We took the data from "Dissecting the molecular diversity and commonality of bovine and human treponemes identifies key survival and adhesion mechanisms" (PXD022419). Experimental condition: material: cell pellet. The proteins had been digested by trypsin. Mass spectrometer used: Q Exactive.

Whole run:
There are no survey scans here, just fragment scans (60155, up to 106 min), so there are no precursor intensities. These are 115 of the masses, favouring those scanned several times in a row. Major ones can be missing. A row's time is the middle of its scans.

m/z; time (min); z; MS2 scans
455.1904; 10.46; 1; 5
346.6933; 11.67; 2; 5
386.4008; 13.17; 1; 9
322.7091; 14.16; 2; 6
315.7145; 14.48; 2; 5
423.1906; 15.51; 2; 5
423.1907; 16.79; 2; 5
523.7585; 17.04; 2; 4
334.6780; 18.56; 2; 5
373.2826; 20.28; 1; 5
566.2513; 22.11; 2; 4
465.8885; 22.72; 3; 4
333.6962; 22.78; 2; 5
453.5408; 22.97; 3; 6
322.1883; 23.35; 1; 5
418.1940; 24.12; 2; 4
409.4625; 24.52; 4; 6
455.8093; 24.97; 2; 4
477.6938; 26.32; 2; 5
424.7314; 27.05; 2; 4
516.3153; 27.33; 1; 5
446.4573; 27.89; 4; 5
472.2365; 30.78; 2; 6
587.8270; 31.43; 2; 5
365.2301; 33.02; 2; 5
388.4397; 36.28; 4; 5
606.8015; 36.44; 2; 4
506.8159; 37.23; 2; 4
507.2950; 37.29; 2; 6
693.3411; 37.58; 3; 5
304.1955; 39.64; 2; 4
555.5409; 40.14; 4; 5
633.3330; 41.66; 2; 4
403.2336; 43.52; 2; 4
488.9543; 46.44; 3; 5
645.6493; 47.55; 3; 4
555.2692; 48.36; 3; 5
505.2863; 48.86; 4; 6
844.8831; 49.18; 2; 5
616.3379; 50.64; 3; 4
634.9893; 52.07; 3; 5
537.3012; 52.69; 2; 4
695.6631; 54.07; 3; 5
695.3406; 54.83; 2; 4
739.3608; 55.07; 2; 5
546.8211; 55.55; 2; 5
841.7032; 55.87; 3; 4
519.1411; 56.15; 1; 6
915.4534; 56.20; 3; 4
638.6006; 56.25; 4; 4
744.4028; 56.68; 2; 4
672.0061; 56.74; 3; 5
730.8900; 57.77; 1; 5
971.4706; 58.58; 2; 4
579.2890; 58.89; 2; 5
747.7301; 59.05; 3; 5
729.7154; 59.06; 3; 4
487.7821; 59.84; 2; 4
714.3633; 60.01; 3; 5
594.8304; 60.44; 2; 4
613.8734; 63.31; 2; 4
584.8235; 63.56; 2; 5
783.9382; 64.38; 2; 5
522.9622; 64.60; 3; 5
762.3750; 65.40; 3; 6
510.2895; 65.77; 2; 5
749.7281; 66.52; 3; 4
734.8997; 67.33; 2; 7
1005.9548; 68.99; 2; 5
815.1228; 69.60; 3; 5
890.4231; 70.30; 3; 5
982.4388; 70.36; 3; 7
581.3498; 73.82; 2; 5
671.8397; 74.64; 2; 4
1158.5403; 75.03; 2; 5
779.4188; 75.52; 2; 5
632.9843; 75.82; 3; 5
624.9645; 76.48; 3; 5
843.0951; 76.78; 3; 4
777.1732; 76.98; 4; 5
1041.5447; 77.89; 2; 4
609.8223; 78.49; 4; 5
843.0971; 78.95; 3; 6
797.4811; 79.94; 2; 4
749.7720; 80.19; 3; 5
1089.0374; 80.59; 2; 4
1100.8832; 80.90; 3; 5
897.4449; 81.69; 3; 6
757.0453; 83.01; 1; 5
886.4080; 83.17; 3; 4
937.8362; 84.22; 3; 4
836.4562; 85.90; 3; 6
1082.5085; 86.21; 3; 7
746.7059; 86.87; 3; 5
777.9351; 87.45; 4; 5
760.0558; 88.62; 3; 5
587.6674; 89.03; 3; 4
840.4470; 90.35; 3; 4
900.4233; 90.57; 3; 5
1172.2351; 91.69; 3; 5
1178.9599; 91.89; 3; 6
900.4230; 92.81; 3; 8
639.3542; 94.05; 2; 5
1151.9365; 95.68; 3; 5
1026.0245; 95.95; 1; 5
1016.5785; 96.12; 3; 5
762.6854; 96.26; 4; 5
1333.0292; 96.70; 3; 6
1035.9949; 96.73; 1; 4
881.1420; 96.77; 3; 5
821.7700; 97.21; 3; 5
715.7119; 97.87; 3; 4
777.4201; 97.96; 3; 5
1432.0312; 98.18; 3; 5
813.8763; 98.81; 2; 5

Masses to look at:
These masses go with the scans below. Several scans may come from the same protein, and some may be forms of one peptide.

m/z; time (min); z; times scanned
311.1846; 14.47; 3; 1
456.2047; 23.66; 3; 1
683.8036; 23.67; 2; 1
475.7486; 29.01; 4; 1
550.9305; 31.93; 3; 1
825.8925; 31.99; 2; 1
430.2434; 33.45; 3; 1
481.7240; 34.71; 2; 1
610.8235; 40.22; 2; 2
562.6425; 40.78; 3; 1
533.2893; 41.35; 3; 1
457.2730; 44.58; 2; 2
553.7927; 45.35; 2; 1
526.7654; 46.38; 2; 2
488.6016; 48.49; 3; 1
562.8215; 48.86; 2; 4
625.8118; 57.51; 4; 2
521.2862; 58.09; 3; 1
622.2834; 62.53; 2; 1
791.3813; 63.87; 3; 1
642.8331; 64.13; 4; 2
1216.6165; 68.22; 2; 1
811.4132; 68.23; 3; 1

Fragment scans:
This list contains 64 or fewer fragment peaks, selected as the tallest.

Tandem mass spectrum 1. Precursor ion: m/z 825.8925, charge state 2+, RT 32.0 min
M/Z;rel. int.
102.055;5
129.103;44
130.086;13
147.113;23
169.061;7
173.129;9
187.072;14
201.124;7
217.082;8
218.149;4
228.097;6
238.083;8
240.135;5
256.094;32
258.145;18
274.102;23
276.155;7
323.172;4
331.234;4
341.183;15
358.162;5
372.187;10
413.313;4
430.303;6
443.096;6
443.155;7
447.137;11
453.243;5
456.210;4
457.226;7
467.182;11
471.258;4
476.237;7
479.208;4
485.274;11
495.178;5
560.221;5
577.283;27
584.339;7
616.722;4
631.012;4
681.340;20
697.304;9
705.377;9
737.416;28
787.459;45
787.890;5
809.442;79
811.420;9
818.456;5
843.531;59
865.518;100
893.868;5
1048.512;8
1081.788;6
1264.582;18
First choice: EGSLSEDDLKTAEEK - confident, 99%
Protein: Ribosome-recycling factor (frr, A0A0B7GRI9, Treponema phagedenis)
Peak assignments:
102.06	a1
129.10	y1-H2O
130.09	y1-NH3
147.11	y1
169.06	b2-H2O
187.07	b2
256.09	b3-H2O
258.15	y2-H2O
274.10	b3
276.16	y2
447.14	internal SEDD
456.21	b5-H2O
476.24	y4
577.28	y5
705.38	y6
818.46	y7
1048.51	y9
1264.58	y11

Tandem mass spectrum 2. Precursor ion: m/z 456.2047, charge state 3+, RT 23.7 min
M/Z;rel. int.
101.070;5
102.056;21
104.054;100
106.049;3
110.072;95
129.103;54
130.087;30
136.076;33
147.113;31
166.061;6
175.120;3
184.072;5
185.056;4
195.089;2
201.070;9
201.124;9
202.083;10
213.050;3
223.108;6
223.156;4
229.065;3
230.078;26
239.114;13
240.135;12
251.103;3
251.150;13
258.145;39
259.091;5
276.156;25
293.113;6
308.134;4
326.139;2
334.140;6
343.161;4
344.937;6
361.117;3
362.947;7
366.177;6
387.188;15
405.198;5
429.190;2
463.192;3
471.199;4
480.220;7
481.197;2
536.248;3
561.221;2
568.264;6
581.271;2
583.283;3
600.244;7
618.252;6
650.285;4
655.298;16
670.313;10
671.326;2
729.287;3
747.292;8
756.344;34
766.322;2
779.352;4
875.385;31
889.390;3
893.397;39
First choice: MNDIHTSYEEK - confident, 99%
Protein: Ribosome-recycling factor (frr, A0A0B7GRI9, Treponema phagedenis)
Peak assignments:
102.06	imm(E)
104.05	imm(M)
110.07	imm(H)
129.10	y1-H2O
130.09	y1-NH3
136.08	imm(Y)
147.11	y1
202.08	internal ND-CO
223.11	internal SY-CO
223.16	internal IH-CO
229.07	b2-NH3
230.08	internal ND
239.11	internal HT
251.10	internal SY
251.15	internal IH
258.15	y2-H2O
259.09	internal EE
276.16	y2
293.11	internal YE
343.16	internal NDI
361.12	b3
366.18	internal DIH
387.19	y3-H2O
405.20	y3
480.22	internal NDIH
481.20	internal TSYE
568.26	y4
655.30	y5
756.34	y6
875.39	y7-H2O
893.40	y7

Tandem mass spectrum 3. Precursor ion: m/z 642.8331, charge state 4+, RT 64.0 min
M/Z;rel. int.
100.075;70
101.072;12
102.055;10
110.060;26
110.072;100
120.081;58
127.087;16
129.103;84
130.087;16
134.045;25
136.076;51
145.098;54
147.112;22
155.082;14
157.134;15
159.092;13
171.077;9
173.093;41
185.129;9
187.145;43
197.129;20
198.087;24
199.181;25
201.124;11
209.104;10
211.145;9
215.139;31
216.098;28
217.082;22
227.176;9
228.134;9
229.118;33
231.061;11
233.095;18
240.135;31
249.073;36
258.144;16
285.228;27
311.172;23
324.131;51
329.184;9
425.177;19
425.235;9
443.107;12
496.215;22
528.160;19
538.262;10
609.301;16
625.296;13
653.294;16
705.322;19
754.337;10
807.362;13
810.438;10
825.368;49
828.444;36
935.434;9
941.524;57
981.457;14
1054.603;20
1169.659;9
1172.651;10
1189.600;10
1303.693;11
First choice: ATDAHISEINTILAEKEKEILDD - probable, 90%
Protein: Ribosome-recycling factor (frr, A0A0B7GRI9, Treponema phagedenis)
Peak assignments:
102.06	imm(E)
110.07	imm(H)
134.05	y1
145.10	a2
155.08	b2-H2O
173.09	b2
231.06	y2-H2O
249.07	y2
311.17	internal INT-H2O
324.13	internal DAH
329.18	internal INT
425.18	internal TDAH
496.22	b5
609.30	b6
807.36	b8-H2O
825.37	b8
1189.60	y10

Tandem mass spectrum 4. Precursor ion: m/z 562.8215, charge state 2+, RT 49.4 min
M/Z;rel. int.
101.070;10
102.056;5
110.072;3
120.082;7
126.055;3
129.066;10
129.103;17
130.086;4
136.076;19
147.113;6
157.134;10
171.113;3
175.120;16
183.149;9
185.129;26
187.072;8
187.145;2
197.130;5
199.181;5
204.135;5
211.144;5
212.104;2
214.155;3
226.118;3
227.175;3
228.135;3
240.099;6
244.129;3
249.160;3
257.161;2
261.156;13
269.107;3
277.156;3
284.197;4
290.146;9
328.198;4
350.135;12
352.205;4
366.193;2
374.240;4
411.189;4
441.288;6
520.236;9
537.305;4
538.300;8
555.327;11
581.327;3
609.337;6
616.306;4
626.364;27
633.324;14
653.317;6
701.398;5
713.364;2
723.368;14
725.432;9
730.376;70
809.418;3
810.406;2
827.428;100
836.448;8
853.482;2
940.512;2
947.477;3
First choice: IAIPPLTEDR - confident, 99%
Protein: Ribosome-recycling factor (frr, A0A0B7GRI9, Treponema phagedenis)
Peak assignments:
102.06	imm(E)
157.13	a2
175.12	y1
183.15	internal IP-CO
185.13	b2
211.14	internal IP
290.15	y2
520.24	y4
633.32	y5
653.32	internal PPLTED
730.38	y6
809.42	y7-H2O
810.41	y7-NH3
827.43	y7
940.51	y8
Likely interfering peptide: KGAALNAVQIGEYLNK/3 at m/z 563.65, with y1 147.11, b3 257.16, y2 261.16, b4 328.20, y3 374.24, y4 537.31, b6 555.33, b7 626.36, y6 723.37, b8 725.43, y7 836.45

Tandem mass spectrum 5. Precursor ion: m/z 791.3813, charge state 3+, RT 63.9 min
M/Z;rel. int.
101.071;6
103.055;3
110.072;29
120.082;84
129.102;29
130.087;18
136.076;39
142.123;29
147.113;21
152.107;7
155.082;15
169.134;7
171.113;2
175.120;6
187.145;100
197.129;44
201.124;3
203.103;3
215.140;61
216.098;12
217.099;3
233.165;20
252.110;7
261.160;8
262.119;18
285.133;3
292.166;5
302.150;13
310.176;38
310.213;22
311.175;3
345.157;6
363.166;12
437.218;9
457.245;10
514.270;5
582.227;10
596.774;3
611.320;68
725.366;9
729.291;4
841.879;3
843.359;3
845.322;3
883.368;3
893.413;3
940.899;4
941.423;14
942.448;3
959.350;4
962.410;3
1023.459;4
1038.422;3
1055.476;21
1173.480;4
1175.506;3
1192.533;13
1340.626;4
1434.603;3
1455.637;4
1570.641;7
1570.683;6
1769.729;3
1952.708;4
First choice: ITIFNTLDDFHNSENPGFYK - confident, 99%
Protein: Selenate reductase (FUT82_13445, A0AAE6IV61, Treponema phagedenis)
Peak assignments:
110.07	imm(H)
120.08	imm(F)
129.10	y1-H2O
130.09	y1-NH3
136.08	imm(Y)
147.11	y1
155.08	internal PG
187.15	a2
197.13	b2-H2O
215.14	b2
216.10	internal NT
233.17	internal IF-CO
252.11	internal HN
261.16	internal IF
262.12	internal FN
285.13	internal FH
292.17	y2-H2O
302.15	internal PGF
310.18	y2
310.21	b3-H2O
345.16	internal FNT-H2O
363.17	internal FNT
457.25	y3
514.27	y4
596.77	y10^2
611.32	y5
725.37	y6
841.88	y14^2
940.90	y16-NH3^2
1023.46	b18-NH3^2
1055.48	y9
1175.51	y10-NH3
1192.53	y10

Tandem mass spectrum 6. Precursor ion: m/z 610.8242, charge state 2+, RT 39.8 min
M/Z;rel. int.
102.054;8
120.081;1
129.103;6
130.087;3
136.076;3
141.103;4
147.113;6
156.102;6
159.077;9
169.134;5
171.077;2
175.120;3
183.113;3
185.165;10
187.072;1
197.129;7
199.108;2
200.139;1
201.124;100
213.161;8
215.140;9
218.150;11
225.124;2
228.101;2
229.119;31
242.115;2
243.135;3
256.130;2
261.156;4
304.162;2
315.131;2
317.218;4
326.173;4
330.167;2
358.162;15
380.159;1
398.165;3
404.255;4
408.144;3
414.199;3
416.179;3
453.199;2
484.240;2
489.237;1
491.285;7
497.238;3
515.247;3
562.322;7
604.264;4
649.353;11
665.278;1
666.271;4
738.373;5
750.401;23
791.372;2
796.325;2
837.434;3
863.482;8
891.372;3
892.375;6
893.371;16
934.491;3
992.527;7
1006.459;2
First choice: DIEITSASSVAK - confident, 99%
Protein: Plasmid pRiA4b Orf3-like domain-containing protein (TPHV1_210039, A0A0B7GYQ6, Treponema phagedenis)
Peak assignments:
102.05	imm(E)
129.10	y1-H2O
130.09	y1-NH3
147.11	y1
197.13	internal IT-H2O
200.14	y2-H2O
201.12	a2
215.14	internal IT
218.15	y2
225.12	internal IE-H2O
229.12	b2
243.14	internal IE
317.22	y3
330.17	a3
358.16	b3
404.26	y4
491.29	y5
562.32	y6
649.35	y7
750.40	y8
863.48	y9
992.53	y10
Likely interfering peptide: TGEPVYEDIAK/2 at m/z 611.31, with b2 159.08, b5 484.24, y6 738.37, y7 837.43, b8 891.37, y8 934.49

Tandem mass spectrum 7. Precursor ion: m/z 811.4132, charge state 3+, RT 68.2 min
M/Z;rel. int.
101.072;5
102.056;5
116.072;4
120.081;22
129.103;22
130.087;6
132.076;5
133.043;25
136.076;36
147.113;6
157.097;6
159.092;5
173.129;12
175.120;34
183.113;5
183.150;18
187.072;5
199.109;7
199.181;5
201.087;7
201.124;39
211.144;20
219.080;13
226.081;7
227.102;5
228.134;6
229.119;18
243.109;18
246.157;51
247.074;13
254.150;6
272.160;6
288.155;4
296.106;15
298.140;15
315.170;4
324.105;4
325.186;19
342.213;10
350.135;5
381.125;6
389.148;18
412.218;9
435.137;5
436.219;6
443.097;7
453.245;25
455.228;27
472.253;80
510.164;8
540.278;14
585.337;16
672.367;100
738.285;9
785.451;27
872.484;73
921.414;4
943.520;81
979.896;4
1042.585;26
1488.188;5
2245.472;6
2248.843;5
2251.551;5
First choice: VEC[+57.0215]YGELSPLNQVASISIPEAR - confident, 99%
Protein: Ribosome-recycling factor (frr, A0A0B7GRI9, Treponema phagedenis)
Peak assignments:
101.07	imm(Q)
102.06	imm(E)
133.04	imm(C(cam))
136.08	imm(Y)
175.12	y1
183.15	internal PL-CO
187.07	internal GE
199.11	internal PE-CO
201.09	internal EA
201.12	a2
211.14	internal PL
227.10	internal PE
228.13	internal LN
229.12	b2
243.11	internal NQ
246.16	y2
254.15	internal ASI-H2O
272.16	internal ASI
288.16	internal SIS
298.14	internal PEA
325.19	internal PLN
350.14	internal YGE
381.13	internal C[+57.0215]YG
389.15	b3
412.22	internal SPLN
453.25	internal PLNQ
455.23	y4-NH3
472.25	y4
510.16	internal EC[+57.0215]YG
585.34	y5
672.37	y6
738.29	b6
785.45	y7
872.48	y8
943.52	y9
1042.59	y10

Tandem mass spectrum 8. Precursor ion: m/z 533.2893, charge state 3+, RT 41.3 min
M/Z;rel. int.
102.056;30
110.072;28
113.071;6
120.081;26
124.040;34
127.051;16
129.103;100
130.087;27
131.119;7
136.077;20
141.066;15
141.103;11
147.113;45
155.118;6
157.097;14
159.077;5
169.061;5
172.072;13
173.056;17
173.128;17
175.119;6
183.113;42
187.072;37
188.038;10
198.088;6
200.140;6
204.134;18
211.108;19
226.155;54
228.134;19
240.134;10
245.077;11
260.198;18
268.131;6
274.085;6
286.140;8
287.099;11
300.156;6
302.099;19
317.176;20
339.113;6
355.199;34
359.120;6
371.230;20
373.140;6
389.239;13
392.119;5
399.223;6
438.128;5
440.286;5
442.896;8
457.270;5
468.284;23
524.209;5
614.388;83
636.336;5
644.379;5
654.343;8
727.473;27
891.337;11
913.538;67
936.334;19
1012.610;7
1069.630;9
First choice: LNGDEGVGELPKELK - confident, 99%
Protein: Selenate reductase (FUT82_13445, A0AAE6IV61, Treponema phagedenis)
Peak assignments:
102.06	imm(E)
129.10	y1-H2O
130.09	y1-NH3
147.11	y1
200.14	a2
211.11	b2-NH3
228.13	b2
260.20	y2
268.13	b3-NH3
286.14	internal EGV
287.10	internal NGD
300.16	internal GEL
302.10	internal GDE
355.20	internal PKE
359.12	internal GDEG
371.23	y3-H2O
389.24	y3
399.22	internal VGEL
457.27	y8^2
468.28	internal ELPK
614.39	y5
727.47	y6
913.54	y8
1012.61	y9
1069.63	y10

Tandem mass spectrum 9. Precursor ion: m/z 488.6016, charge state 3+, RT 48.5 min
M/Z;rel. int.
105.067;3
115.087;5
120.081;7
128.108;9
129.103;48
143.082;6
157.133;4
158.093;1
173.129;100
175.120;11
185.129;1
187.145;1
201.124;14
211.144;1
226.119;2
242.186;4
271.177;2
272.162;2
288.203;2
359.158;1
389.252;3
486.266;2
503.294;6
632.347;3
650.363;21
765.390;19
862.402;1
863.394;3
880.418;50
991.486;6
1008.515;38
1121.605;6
First choice: SIAALKDDFNTLR - confident, 99%
Protein: Ribosome-recycling factor (frr, A0A0B7GRI9, Treponema phagedenis)
Peak assignments:
115.09	internal AA-CO
120.08	imm(F)
143.08	internal AA
157.13	internal IA-CO
158.09	y1-NH3
173.13	a2
175.12	y1
185.13	internal IA
201.12	b2
242.19	internal LK
271.18	y2-NH3
272.16	b3
288.20	y2
359.16	internal KDD
389.25	y3
486.27	y4-NH3
503.29	y4
650.36	y5
765.39	y6
862.40	y7-H2O
863.39	y7-NH3
880.42	y7
991.49	y8-NH3
1008.52	y8
1121.61	y9

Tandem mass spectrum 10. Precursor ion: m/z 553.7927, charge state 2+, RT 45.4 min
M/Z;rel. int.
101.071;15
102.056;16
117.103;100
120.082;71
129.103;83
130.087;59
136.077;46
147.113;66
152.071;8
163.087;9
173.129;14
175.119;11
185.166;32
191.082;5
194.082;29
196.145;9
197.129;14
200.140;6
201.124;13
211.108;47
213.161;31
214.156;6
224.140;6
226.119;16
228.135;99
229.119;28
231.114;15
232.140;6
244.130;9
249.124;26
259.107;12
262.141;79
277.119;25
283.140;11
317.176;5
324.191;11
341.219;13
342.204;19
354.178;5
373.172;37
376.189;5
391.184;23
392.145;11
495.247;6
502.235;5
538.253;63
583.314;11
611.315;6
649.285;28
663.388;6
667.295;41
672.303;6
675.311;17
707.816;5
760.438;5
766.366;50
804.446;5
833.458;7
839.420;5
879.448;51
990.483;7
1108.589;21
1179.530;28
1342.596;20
First choice: VQLVEFEDK - confident, 99%
Protein: Plasmid pRiA4b Orf3-like domain-containing protein (TPHV1_210039, A0A0B7GYQ6, Treponema phagedenis)
Peak assignments:
101.07	imm(Q)
102.06	imm(E)
120.08	imm(F)
129.10	y1-H2O
130.09	y1-NH3
147.11	y1
185.17	internal LV-CO
200.14	a2
201.12	internal VE-CO
211.11	b2-NH3
213.16	internal LV
228.14	b2
229.12	internal VE
244.13	y2-H2O
249.12	internal EF-CO
259.11	internal EF-H2O
262.14	y2
277.12	internal EF
324.19	b3-NH3
341.22	b3
342.20	internal LVE
373.17	y3-H2O
376.19	internal VEF
391.18	y3
392.15	internal FED
495.25	y8-H2O^2
538.25	y4
649.29	y5-H2O
667.30	y5
766.37	y6
879.45	y7
990.48	y8-NH3

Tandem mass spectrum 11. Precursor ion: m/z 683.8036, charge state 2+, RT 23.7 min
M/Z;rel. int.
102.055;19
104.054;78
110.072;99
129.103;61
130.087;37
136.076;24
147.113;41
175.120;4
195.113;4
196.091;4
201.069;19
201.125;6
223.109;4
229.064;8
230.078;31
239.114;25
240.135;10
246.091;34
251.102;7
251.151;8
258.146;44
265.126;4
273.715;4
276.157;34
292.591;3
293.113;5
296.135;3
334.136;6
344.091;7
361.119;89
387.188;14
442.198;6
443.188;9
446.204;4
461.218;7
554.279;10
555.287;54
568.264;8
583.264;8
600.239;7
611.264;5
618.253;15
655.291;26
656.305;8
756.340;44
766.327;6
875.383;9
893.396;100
The same neutral mass as scan 2, in a different charge state and at about the same time. Shared peaks include that scan's b3, y1, y2, y4, y5, y6 and y7.
First choice: MNDIHTSYEEK - confident, 99%
Protein: Ribosome-recycling factor (frr, A0A0B7GRI9, Treponema phagedenis)
Peak assignments:
102.06	imm(E)
104.05	imm(M)
110.07	imm(H)
129.10	y1-H2O
130.09	y1-NH3
136.08	imm(Y)
147.11	y1
223.11	internal SY-CO
229.06	b2-NH3
230.08	internal ND
239.11	internal HT
246.09	b2
251.10	internal SY
251.15	internal IH
258.15	y2-H2O
276.16	y2
293.11	internal YE
344.09	b3-NH3
361.12	b3
387.19	y3-H2O
568.26	y4
583.26	a5
611.26	b5
655.29	y5
756.34	y6
875.38	y7-H2O
893.40	y7

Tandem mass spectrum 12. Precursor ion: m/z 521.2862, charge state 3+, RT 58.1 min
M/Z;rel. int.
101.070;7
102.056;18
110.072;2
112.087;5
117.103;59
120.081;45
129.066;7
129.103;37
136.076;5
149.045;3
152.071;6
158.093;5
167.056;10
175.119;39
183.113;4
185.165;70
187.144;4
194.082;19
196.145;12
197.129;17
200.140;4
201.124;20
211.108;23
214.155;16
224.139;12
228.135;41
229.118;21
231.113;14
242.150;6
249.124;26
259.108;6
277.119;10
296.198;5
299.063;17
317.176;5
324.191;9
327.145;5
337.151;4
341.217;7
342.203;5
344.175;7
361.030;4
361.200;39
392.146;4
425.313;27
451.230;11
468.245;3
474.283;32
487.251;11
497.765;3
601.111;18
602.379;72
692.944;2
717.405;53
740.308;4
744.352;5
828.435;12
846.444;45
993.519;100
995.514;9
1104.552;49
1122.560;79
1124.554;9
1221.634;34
Against scan 10, this peptide measures about 455.27 Da heavier. The peaks in common include that scan's b2 and b3. Moved by the same mass: scan 10's y1 to 602.38 (y4 here), y2 to 717.41 (y5 here), y3 to 846.44 (y6 here), y4 to 993.52 (y7 here), y5 to 1122.56 (y8 here).
First choice: VQLVEFEDKIWR - confident, 99%
Protein: Plasmid pRiA4b Orf3-like domain-containing protein (TPHV1_210039, A0A0B7GYQ6, Treponema phagedenis)
Peak assignments:
101.07	imm(Q)
102.06	imm(E)
112.09	imm(R-NH3)
120.08	imm(F)
158.09	y1-NH3
175.12	y1
200.14	a2
201.12	internal VE-CO
211.11	b2-NH3
214.16	internal QL-CO
228.14	b2
229.12	internal VE
242.15	internal QL
249.12	internal EF-CO
259.11	internal EF-H2O
277.12	internal EF
324.19	b3-NH3
341.22	b3
342.20	internal LVE
344.18	y2-NH3
361.20	y2
392.15	internal FED
474.28	y3
602.38	y4
717.41	y5
828.44	y6-H2O
846.44	y6
993.52	y7
1104.55	y8-H2O
1122.56	y8
1221.63	y9

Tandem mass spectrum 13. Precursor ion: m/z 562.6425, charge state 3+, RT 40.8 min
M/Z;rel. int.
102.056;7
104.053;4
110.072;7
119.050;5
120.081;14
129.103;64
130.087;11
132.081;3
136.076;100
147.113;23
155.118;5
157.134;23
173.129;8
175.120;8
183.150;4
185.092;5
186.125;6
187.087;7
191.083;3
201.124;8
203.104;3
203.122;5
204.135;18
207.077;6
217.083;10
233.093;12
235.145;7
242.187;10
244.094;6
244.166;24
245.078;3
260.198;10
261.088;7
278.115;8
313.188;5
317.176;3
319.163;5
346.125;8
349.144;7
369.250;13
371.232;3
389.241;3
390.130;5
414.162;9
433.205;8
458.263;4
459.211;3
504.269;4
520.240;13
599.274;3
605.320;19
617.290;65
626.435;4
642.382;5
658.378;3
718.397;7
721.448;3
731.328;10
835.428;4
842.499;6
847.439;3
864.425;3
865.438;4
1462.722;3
First choice: AILKSELSLNPSNDGK - confident, 99%
Protein: Ribosome-recycling factor (frr, A0A0B7GRI9, Treponema phagedenis)
Peak assignments:
102.06	imm(E)
129.10	y1-H2O
130.09	y1-NH3
147.11	y1
157.13	a2
186.13	y2-H2O
204.14	y2
319.16	y3
414.16	internal PSND
433.21	y4
458.26	internal LKSE
520.24	y5
599.27	y6-H2O
617.29	y6
642.38	b6
731.33	y7
842.50	b8
Likely interfering peptide: YNELTDELK/2 at m/z 562.78, with y2 260.20, b2 278.12, y3 389.24, y4 504.27, y6 718.40, y7 847.44

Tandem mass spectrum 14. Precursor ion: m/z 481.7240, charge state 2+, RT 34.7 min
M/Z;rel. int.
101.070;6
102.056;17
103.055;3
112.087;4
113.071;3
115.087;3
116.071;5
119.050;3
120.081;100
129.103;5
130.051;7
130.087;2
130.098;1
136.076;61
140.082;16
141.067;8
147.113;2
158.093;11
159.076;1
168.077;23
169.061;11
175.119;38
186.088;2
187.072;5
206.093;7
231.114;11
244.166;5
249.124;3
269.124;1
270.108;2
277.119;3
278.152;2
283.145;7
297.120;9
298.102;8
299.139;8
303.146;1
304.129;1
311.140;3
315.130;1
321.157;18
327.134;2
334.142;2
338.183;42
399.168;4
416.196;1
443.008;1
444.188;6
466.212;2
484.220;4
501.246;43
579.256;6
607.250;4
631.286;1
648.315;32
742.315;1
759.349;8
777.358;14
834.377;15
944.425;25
First choice: QGEFYYR - confident, 99%
Protein: Selenate reductase (FUT82_13445, A0AAE6IV61, Treponema phagedenis)
Peak assignments:
101.07	a1
102.06	imm(E)
112.09	imm(R-NH3)
120.08	imm(F)
136.08	imm(Y)
158.09	a2
159.08	internal GE-CO
168.08	b2-H2O
169.06	b2-NH3
175.12	y1
186.09	b2
187.07	internal GE
249.12	internal EF-CO
277.12	internal EF
283.15	internal FY-CO
297.12	b3-H2O
298.10	b3-NH3
299.14	internal YY-CO
311.14	internal FY
315.13	b3
321.16	y2-NH3
327.13	internal YY
334.14	internal GEF
338.18	y2
444.19	b4-H2O
484.22	y3-NH3
501.25	y3
607.25	b5-H2O
631.29	y4-NH3
648.32	y4
759.35	y5-H2O
777.36	y5
834.38	y6

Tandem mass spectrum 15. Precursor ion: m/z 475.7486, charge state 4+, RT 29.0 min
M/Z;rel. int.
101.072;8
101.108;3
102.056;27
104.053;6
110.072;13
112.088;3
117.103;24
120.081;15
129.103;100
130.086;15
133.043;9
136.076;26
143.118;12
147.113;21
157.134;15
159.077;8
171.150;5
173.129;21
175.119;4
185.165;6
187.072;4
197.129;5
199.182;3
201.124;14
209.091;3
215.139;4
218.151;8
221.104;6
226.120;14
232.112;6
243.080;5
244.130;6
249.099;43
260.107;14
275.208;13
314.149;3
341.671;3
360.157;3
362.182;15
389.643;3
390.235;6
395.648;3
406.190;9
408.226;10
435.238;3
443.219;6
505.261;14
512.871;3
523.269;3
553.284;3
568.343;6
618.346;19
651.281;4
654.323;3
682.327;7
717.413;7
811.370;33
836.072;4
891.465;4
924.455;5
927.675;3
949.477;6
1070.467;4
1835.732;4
First choice: VC[+57.0215]PNRANEELVLDDKK - confident, 99%
Protein: Selenate reductase (FUT82_13445, A0AAE6IV61, Treponema phagedenis)
Peak assignments:
101.11	imm(K)
102.06	imm(E)
112.09	imm(R-NH3)
129.10	y1-H2O
130.09	y1-NH3
133.04	imm(C(cam))
147.11	y1
232.11	a2
244.13	y4-H2O^2
260.11	b2
275.21	y2
390.24	y3
505.26	y4
618.35	y5
717.41	y6
1070.47	b9

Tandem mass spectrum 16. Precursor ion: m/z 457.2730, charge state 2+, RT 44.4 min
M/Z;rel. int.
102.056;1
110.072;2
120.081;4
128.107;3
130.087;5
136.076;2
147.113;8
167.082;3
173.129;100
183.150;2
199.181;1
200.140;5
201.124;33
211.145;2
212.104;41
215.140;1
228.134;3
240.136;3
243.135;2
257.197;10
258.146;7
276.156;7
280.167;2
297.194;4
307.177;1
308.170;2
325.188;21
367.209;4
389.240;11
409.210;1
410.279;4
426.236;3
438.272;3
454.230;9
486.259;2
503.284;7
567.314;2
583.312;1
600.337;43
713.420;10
First choice: SLLPNIEK - confident, 99%
Protein: Ribosome-recycling factor (frr, A0A0B7GRI9, Treponema phagedenis)
Peak assignments:
102.06	imm(E)
130.09	y1-NH3
147.11	y1
173.13	a2
183.15	internal LP-CO
200.14	internal NI-CO
201.12	b2
211.15	internal LP
212.10	internal PN
215.14	internal IE-CO
228.13	internal NI
243.14	internal IE
258.15	y2-H2O
276.16	y2
325.19	internal LPN
389.24	y3
438.27	internal LLPN
454.23	internal PNIE
486.26	y4-NH3
503.28	y4
583.31	y5-NH3
600.34	y5
713.42	y6

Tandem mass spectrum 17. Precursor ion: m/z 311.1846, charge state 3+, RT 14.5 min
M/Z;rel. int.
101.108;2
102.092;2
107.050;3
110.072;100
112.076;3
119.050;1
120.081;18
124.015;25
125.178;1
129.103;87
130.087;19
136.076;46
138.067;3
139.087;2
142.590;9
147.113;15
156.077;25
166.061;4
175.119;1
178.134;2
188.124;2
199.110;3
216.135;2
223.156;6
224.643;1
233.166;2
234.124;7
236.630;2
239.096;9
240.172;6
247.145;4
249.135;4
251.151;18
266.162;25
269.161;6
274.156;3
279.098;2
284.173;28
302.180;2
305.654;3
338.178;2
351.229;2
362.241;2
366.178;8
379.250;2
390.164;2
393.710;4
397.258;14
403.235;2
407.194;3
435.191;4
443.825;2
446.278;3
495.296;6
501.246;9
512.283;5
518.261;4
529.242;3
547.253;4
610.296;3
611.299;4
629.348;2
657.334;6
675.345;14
First choice: KKYDLHK - confident, 99%
Protein: Selenate reductase (FUT82_13445, A0AAE6IV61, Treponema phagedenis)
Peak assignments:
101.11	a1
110.07	imm(H)
129.10	b2^2
130.09	y1-NH3
136.08	imm(Y)
142.59	y2^2
147.11	y1
223.16	internal LH-CO
240.17	b2-NH3
251.15	internal LH
266.16	y2-H2O
279.10	internal YD
284.17	y2
338.18	y5^2
366.18	internal DLH
379.25	y3-H2O
393.71	y6-NH3^2
397.26	y3
403.24	b3-NH3
407.19	internal KYD
512.28	y4
518.26	b4-NH3
529.24	internal YDLH
657.33	y5-H2O
675.35	y5

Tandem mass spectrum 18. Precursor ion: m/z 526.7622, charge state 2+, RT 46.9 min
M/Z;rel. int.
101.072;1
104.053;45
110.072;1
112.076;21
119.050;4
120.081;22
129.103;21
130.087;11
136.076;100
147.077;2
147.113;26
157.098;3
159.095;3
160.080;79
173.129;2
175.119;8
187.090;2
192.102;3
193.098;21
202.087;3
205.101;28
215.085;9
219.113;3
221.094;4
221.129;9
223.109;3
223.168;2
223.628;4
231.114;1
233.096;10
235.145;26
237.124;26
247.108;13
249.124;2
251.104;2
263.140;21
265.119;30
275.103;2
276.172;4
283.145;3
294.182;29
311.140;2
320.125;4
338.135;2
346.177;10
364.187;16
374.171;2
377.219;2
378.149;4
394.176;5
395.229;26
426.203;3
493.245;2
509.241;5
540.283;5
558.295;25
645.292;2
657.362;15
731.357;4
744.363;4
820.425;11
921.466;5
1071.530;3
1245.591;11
First choice: MTYVYTFK - confident, 99%
Protein: Plasmid pRiA4b Orf3-like domain-containing protein (TPHV1_210039, A0A0B7GYQ6, Treponema phagedenis)
Peak assignments:
104.05	imm(M)
120.08	imm(F)
129.10	y1-H2O
130.09	y1-NH3
136.08	imm(Y)
147.11	y1
205.10	a2
215.09	b2-H2O
221.13	internal TF-CO
231.11	internal TF-H2O
233.10	b2
235.15	internal YV-CO
237.12	internal TY-CO
247.11	internal TY-H2O
249.12	internal TF
263.14	internal YV
265.12	internal TY
276.17	y2-H2O
294.18	y2
346.18	internal TYV-H2O
364.19	internal TYV
377.22	y3-H2O
378.15	b3-H2O
395.23	y3
426.20	internal YVY
540.28	y4-H2O
558.30	y4
657.36	y5
820.43	y6
921.47	y7

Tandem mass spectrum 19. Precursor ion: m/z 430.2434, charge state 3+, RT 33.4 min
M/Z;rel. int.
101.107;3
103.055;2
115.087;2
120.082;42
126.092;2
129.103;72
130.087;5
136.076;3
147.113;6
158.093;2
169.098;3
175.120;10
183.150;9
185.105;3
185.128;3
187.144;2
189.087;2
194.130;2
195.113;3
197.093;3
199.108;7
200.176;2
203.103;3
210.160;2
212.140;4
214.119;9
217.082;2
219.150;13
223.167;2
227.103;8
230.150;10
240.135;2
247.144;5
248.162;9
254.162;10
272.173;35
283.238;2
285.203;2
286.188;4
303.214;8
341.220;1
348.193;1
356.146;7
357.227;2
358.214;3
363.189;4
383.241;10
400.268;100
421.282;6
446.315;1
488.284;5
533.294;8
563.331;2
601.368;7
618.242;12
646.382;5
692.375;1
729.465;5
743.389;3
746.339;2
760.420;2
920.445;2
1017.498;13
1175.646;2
First choice: ITDTEKIEALR - probable, 90%
Protein: Selenate reductase (FUT82_13445, A0AAE6IV61, Treponema phagedenis)
Peak assignments:
101.11	imm(K)
158.09	y1-NH3
175.12	y1
187.14	a2
488.28	y4
601.37	y5
729.47	y6
1175.65	y10

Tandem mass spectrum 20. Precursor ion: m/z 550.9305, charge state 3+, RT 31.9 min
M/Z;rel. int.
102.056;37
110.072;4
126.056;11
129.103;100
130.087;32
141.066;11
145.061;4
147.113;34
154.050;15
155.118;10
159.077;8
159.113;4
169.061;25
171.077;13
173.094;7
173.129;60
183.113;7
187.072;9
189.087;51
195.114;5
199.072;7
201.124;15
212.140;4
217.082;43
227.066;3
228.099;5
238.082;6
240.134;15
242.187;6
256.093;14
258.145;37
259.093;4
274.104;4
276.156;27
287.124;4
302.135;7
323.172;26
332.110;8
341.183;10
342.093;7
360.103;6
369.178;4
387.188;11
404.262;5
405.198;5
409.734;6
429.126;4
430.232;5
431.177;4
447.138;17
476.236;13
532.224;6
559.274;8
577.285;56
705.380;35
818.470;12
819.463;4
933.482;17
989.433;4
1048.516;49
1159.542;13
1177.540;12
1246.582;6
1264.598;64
The same neutral mass as scan 1, at another charge and at about the same time. The peaks in common include scan 1's y1, y2, y4, y5, y6, y7, y9 and y11.
First choice: EGSLSEDDLKTAEEK - confident, 99%
Protein: Ribosome-recycling factor (frr, A0A0B7GRI9, Treponema phagedenis)
Peak assignments:
102.06	a1
129.10	y1-H2O
130.09	y1-NH3
145.06	internal GS
147.11	y1
159.08	a2
169.06	b2-H2O
173.09	internal TA
173.13	internal SL-CO
183.11	internal SL-H2O
187.07	b2
189.09	internal SE-CO
199.07	internal SE-H2O
201.12	internal SL
217.08	internal SE
242.19	internal LK
256.09	b3-H2O
258.15	y2-H2O
259.09	internal EE
274.10	b3
276.16	y2
302.14	internal TAE
332.11	internal SED
342.09	internal EDD-H2O
360.10	internal EDD
369.18	b4-H2O
387.19	b4
405.20	y3
409.73	y7^2
430.23	internal KTAE
431.18	internal TAEE
447.14	internal SEDD
476.24	y4
559.27	y5-H2O
577.29	y5
705.38	y6
818.47	y7
933.48	y8
1048.52	y9
1159.54	y10-H2O
1246.58	b12
1264.60	y11

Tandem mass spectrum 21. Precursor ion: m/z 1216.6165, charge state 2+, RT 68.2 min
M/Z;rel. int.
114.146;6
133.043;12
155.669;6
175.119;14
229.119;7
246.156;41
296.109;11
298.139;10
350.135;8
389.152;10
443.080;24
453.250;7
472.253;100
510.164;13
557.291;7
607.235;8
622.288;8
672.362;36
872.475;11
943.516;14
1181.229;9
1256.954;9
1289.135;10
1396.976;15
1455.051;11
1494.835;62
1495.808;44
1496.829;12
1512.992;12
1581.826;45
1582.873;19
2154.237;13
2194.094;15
Same neutral mass as scan 7, at another charge and at about the same time. Shared peaks include that scan's b2, b3, y1, y2, y4, y6, y8 and y9.
First choice: VEC[+57.0215]YGELSPLNQVASISIPEAR - probable, 90%
Protein: Ribosome-recycling factor (frr, A0A0B7GRI9, Treponema phagedenis)
Peak assignments:
133.04	imm(C(cam))
175.12	y1
229.12	b2
246.16	y2
298.14	internal PEA
350.14	internal YGE
389.15	b3
472.25	y4
510.16	internal EC[+57.0215]YG
672.36	y6
872.48	y8
943.52	y9
1494.84	y14

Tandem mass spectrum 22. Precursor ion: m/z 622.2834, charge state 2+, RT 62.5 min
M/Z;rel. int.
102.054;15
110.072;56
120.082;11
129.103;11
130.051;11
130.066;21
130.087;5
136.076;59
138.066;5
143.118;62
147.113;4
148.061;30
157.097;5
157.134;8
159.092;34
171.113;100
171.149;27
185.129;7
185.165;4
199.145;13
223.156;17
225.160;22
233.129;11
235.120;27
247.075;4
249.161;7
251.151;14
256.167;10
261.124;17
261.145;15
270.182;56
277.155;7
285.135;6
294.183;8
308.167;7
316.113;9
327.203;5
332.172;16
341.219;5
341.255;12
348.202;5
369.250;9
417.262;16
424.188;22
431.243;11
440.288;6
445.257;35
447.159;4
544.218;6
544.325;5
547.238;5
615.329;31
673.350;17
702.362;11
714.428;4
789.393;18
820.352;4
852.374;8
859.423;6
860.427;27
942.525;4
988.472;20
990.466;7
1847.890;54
First choice: IAEDMPYYIE - probable, 90%
Protein: Selenate reductase (FUT82_13445, A0AAE6IV61, Treponema phagedenis)
Peak assignments:
102.05	imm(E)
130.05	y1-H2O
136.08	imm(Y)
148.06	y1
157.13	a2
185.13	b2
261.15	y2
820.35	b7
Likely interfering peptide: VAVVGLVPPHIPMWEASSPSHFK/4 at m/z 622.08, with y1 147.11, b2 171.11, b3 270.18, y2 294.18, b4 369.25, y3 431.24, y5 615.33, y6 702.36, y7 789.39, y8 860.43, y16 1847.89

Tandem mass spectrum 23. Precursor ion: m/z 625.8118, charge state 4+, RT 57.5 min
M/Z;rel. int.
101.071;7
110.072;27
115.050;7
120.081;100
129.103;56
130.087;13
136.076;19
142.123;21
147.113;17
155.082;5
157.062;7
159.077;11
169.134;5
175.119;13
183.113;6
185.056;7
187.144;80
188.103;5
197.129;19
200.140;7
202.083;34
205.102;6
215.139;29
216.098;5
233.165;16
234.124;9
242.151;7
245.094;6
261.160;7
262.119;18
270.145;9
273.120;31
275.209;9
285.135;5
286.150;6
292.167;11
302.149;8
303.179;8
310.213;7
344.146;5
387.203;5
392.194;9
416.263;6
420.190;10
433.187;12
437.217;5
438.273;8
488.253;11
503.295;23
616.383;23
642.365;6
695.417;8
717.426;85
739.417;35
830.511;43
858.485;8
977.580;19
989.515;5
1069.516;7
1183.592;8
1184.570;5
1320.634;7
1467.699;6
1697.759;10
Compared with scan 5, this peptide measures about 128.10 Da heavier. Shared peaks include that scan's b2 and y1. Shifted by that mass: scan 5's y2 to 438.27 (y3 here), y4 to 642.37 (y5 here), y5 to 739.42 (y6 here), y9 to 1183.59 (y10 here), y10 to 1320.63 (y11 here).
First choice: ITIFNTLDDFHNSENPGFYKK - confident, 99%
Protein: Selenate reductase (FUT82_13445, A0AAE6IV61, Treponema phagedenis)
Peak assignments:
110.07	imm(H)
120.08	imm(F)
129.10	y1-H2O
130.09	y1-NH3
136.08	imm(Y)
147.11	y1
187.14	a2
197.13	b2-H2O
215.14	b2
275.21	y2
302.15	internal PGF
310.21	b3-H2O
344.15	internal LDD
438.27	y3
642.37	y5
739.42	y6
1183.59	y10
1320.63	y11
1467.70	y12
1697.76	y14
Likely interfering peptide: TGNFLTISIGAR/2 at m/z 625.35, with b2 159.08, y1 175.12, b3 273.12, y3 303.18, y4 416.26, b4 420.19, y5 503.30, y6 616.38, y7 717.43, y8 830.51, y9 977.58

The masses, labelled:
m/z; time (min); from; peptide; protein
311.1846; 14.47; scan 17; KKYDLHK; Selenate reductase (A0AAE6IV61)
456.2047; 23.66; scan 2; MNDIHTSYEEK; frr
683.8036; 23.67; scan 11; MNDIHTSYEEK; frr
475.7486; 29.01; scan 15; VC[+57.0215]PNRANEELVLDDKK; Selenate reductase (A0AAE6IV61)
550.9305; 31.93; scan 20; EGSLSEDDLKTAEEK; frr
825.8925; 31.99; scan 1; EGSLSEDDLKTAEEK; frr
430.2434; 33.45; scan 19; ITDTEKIEALR; Selenate reductase (A0AAE6IV61)
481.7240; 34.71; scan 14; QGEFYYR; Selenate reductase (A0AAE6IV61)
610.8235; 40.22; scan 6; DIEITSASSVAK; Plasmid pRiA4b Orf3-like domain-containing protein (A0A0B7GYQ6)
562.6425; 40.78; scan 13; AILKSELSLNPSNDGK; frr
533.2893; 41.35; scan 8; LNGDEGVGELPKELK; Selenate reductase (A0AAE6IV61)
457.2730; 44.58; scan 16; SLLPNIEK; frr
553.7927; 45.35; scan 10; VQLVEFEDK; Plasmid pRiA4b Orf3-like domain-containing protein (A0A0B7GYQ6)
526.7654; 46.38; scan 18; MTYVYTFK; Plasmid pRiA4b Orf3-like domain-containing protein (A0A0B7GYQ6)
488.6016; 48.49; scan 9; SIAALKDDFNTLR; frr
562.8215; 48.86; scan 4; IAIPPLTEDR; frr
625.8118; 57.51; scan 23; ITIFNTLDDFHNSENPGFYKK; Selenate reductase (A0AAE6IV61)
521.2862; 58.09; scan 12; VQLVEFEDKIWR; Plasmid pRiA4b Orf3-like domain-containing protein (A0A0B7GYQ6)
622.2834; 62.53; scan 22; IAEDMPYYIE; Selenate reductase (A0AAE6IV61)
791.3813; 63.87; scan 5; ITIFNTLDDFHNSENPGFYK; Selenate reductase (A0AAE6IV61)
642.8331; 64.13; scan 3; ATDAHISEINTILAEKEKEILDD; frr
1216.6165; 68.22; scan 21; VEC[+57.0215]YGELSPLNQVASISIPEAR; frr
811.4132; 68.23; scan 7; VEC[+57.0215]YGELSPLNQVASISIPEAR; frr

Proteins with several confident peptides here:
- Scans 1, 2, 3, 4, 7, 9, 11, 13, 16, 20 and 21: 8 peptides of Ribosome-recycling factor (frr, A0A0B7GRI9, Treponema phagedenis). These scans cover residues 1-11, 15-27, 41-62, 72-95, 99-108, 144-158 and 162-184 of its 184 residues.
- Scans 5, 8, 14, 15, 17, 19, 22 and 23: 8 peptides of Selenate reductase (FUT82_13445, A0AAE6IV61, Treponema phagedenis). These scans cover residues 403-413, 430-436, 458-473, 503-545 and 551-560 of its 560 residues.
- Scans 6, 10, 12 and 18: 4 peptides of Plasmid pRiA4b Orf3-like domain-containing protein (TPHV1_210039, A0A0B7GYQ6, Treponema phagedenis). These scans cover residues 1-32 of its 216 residues.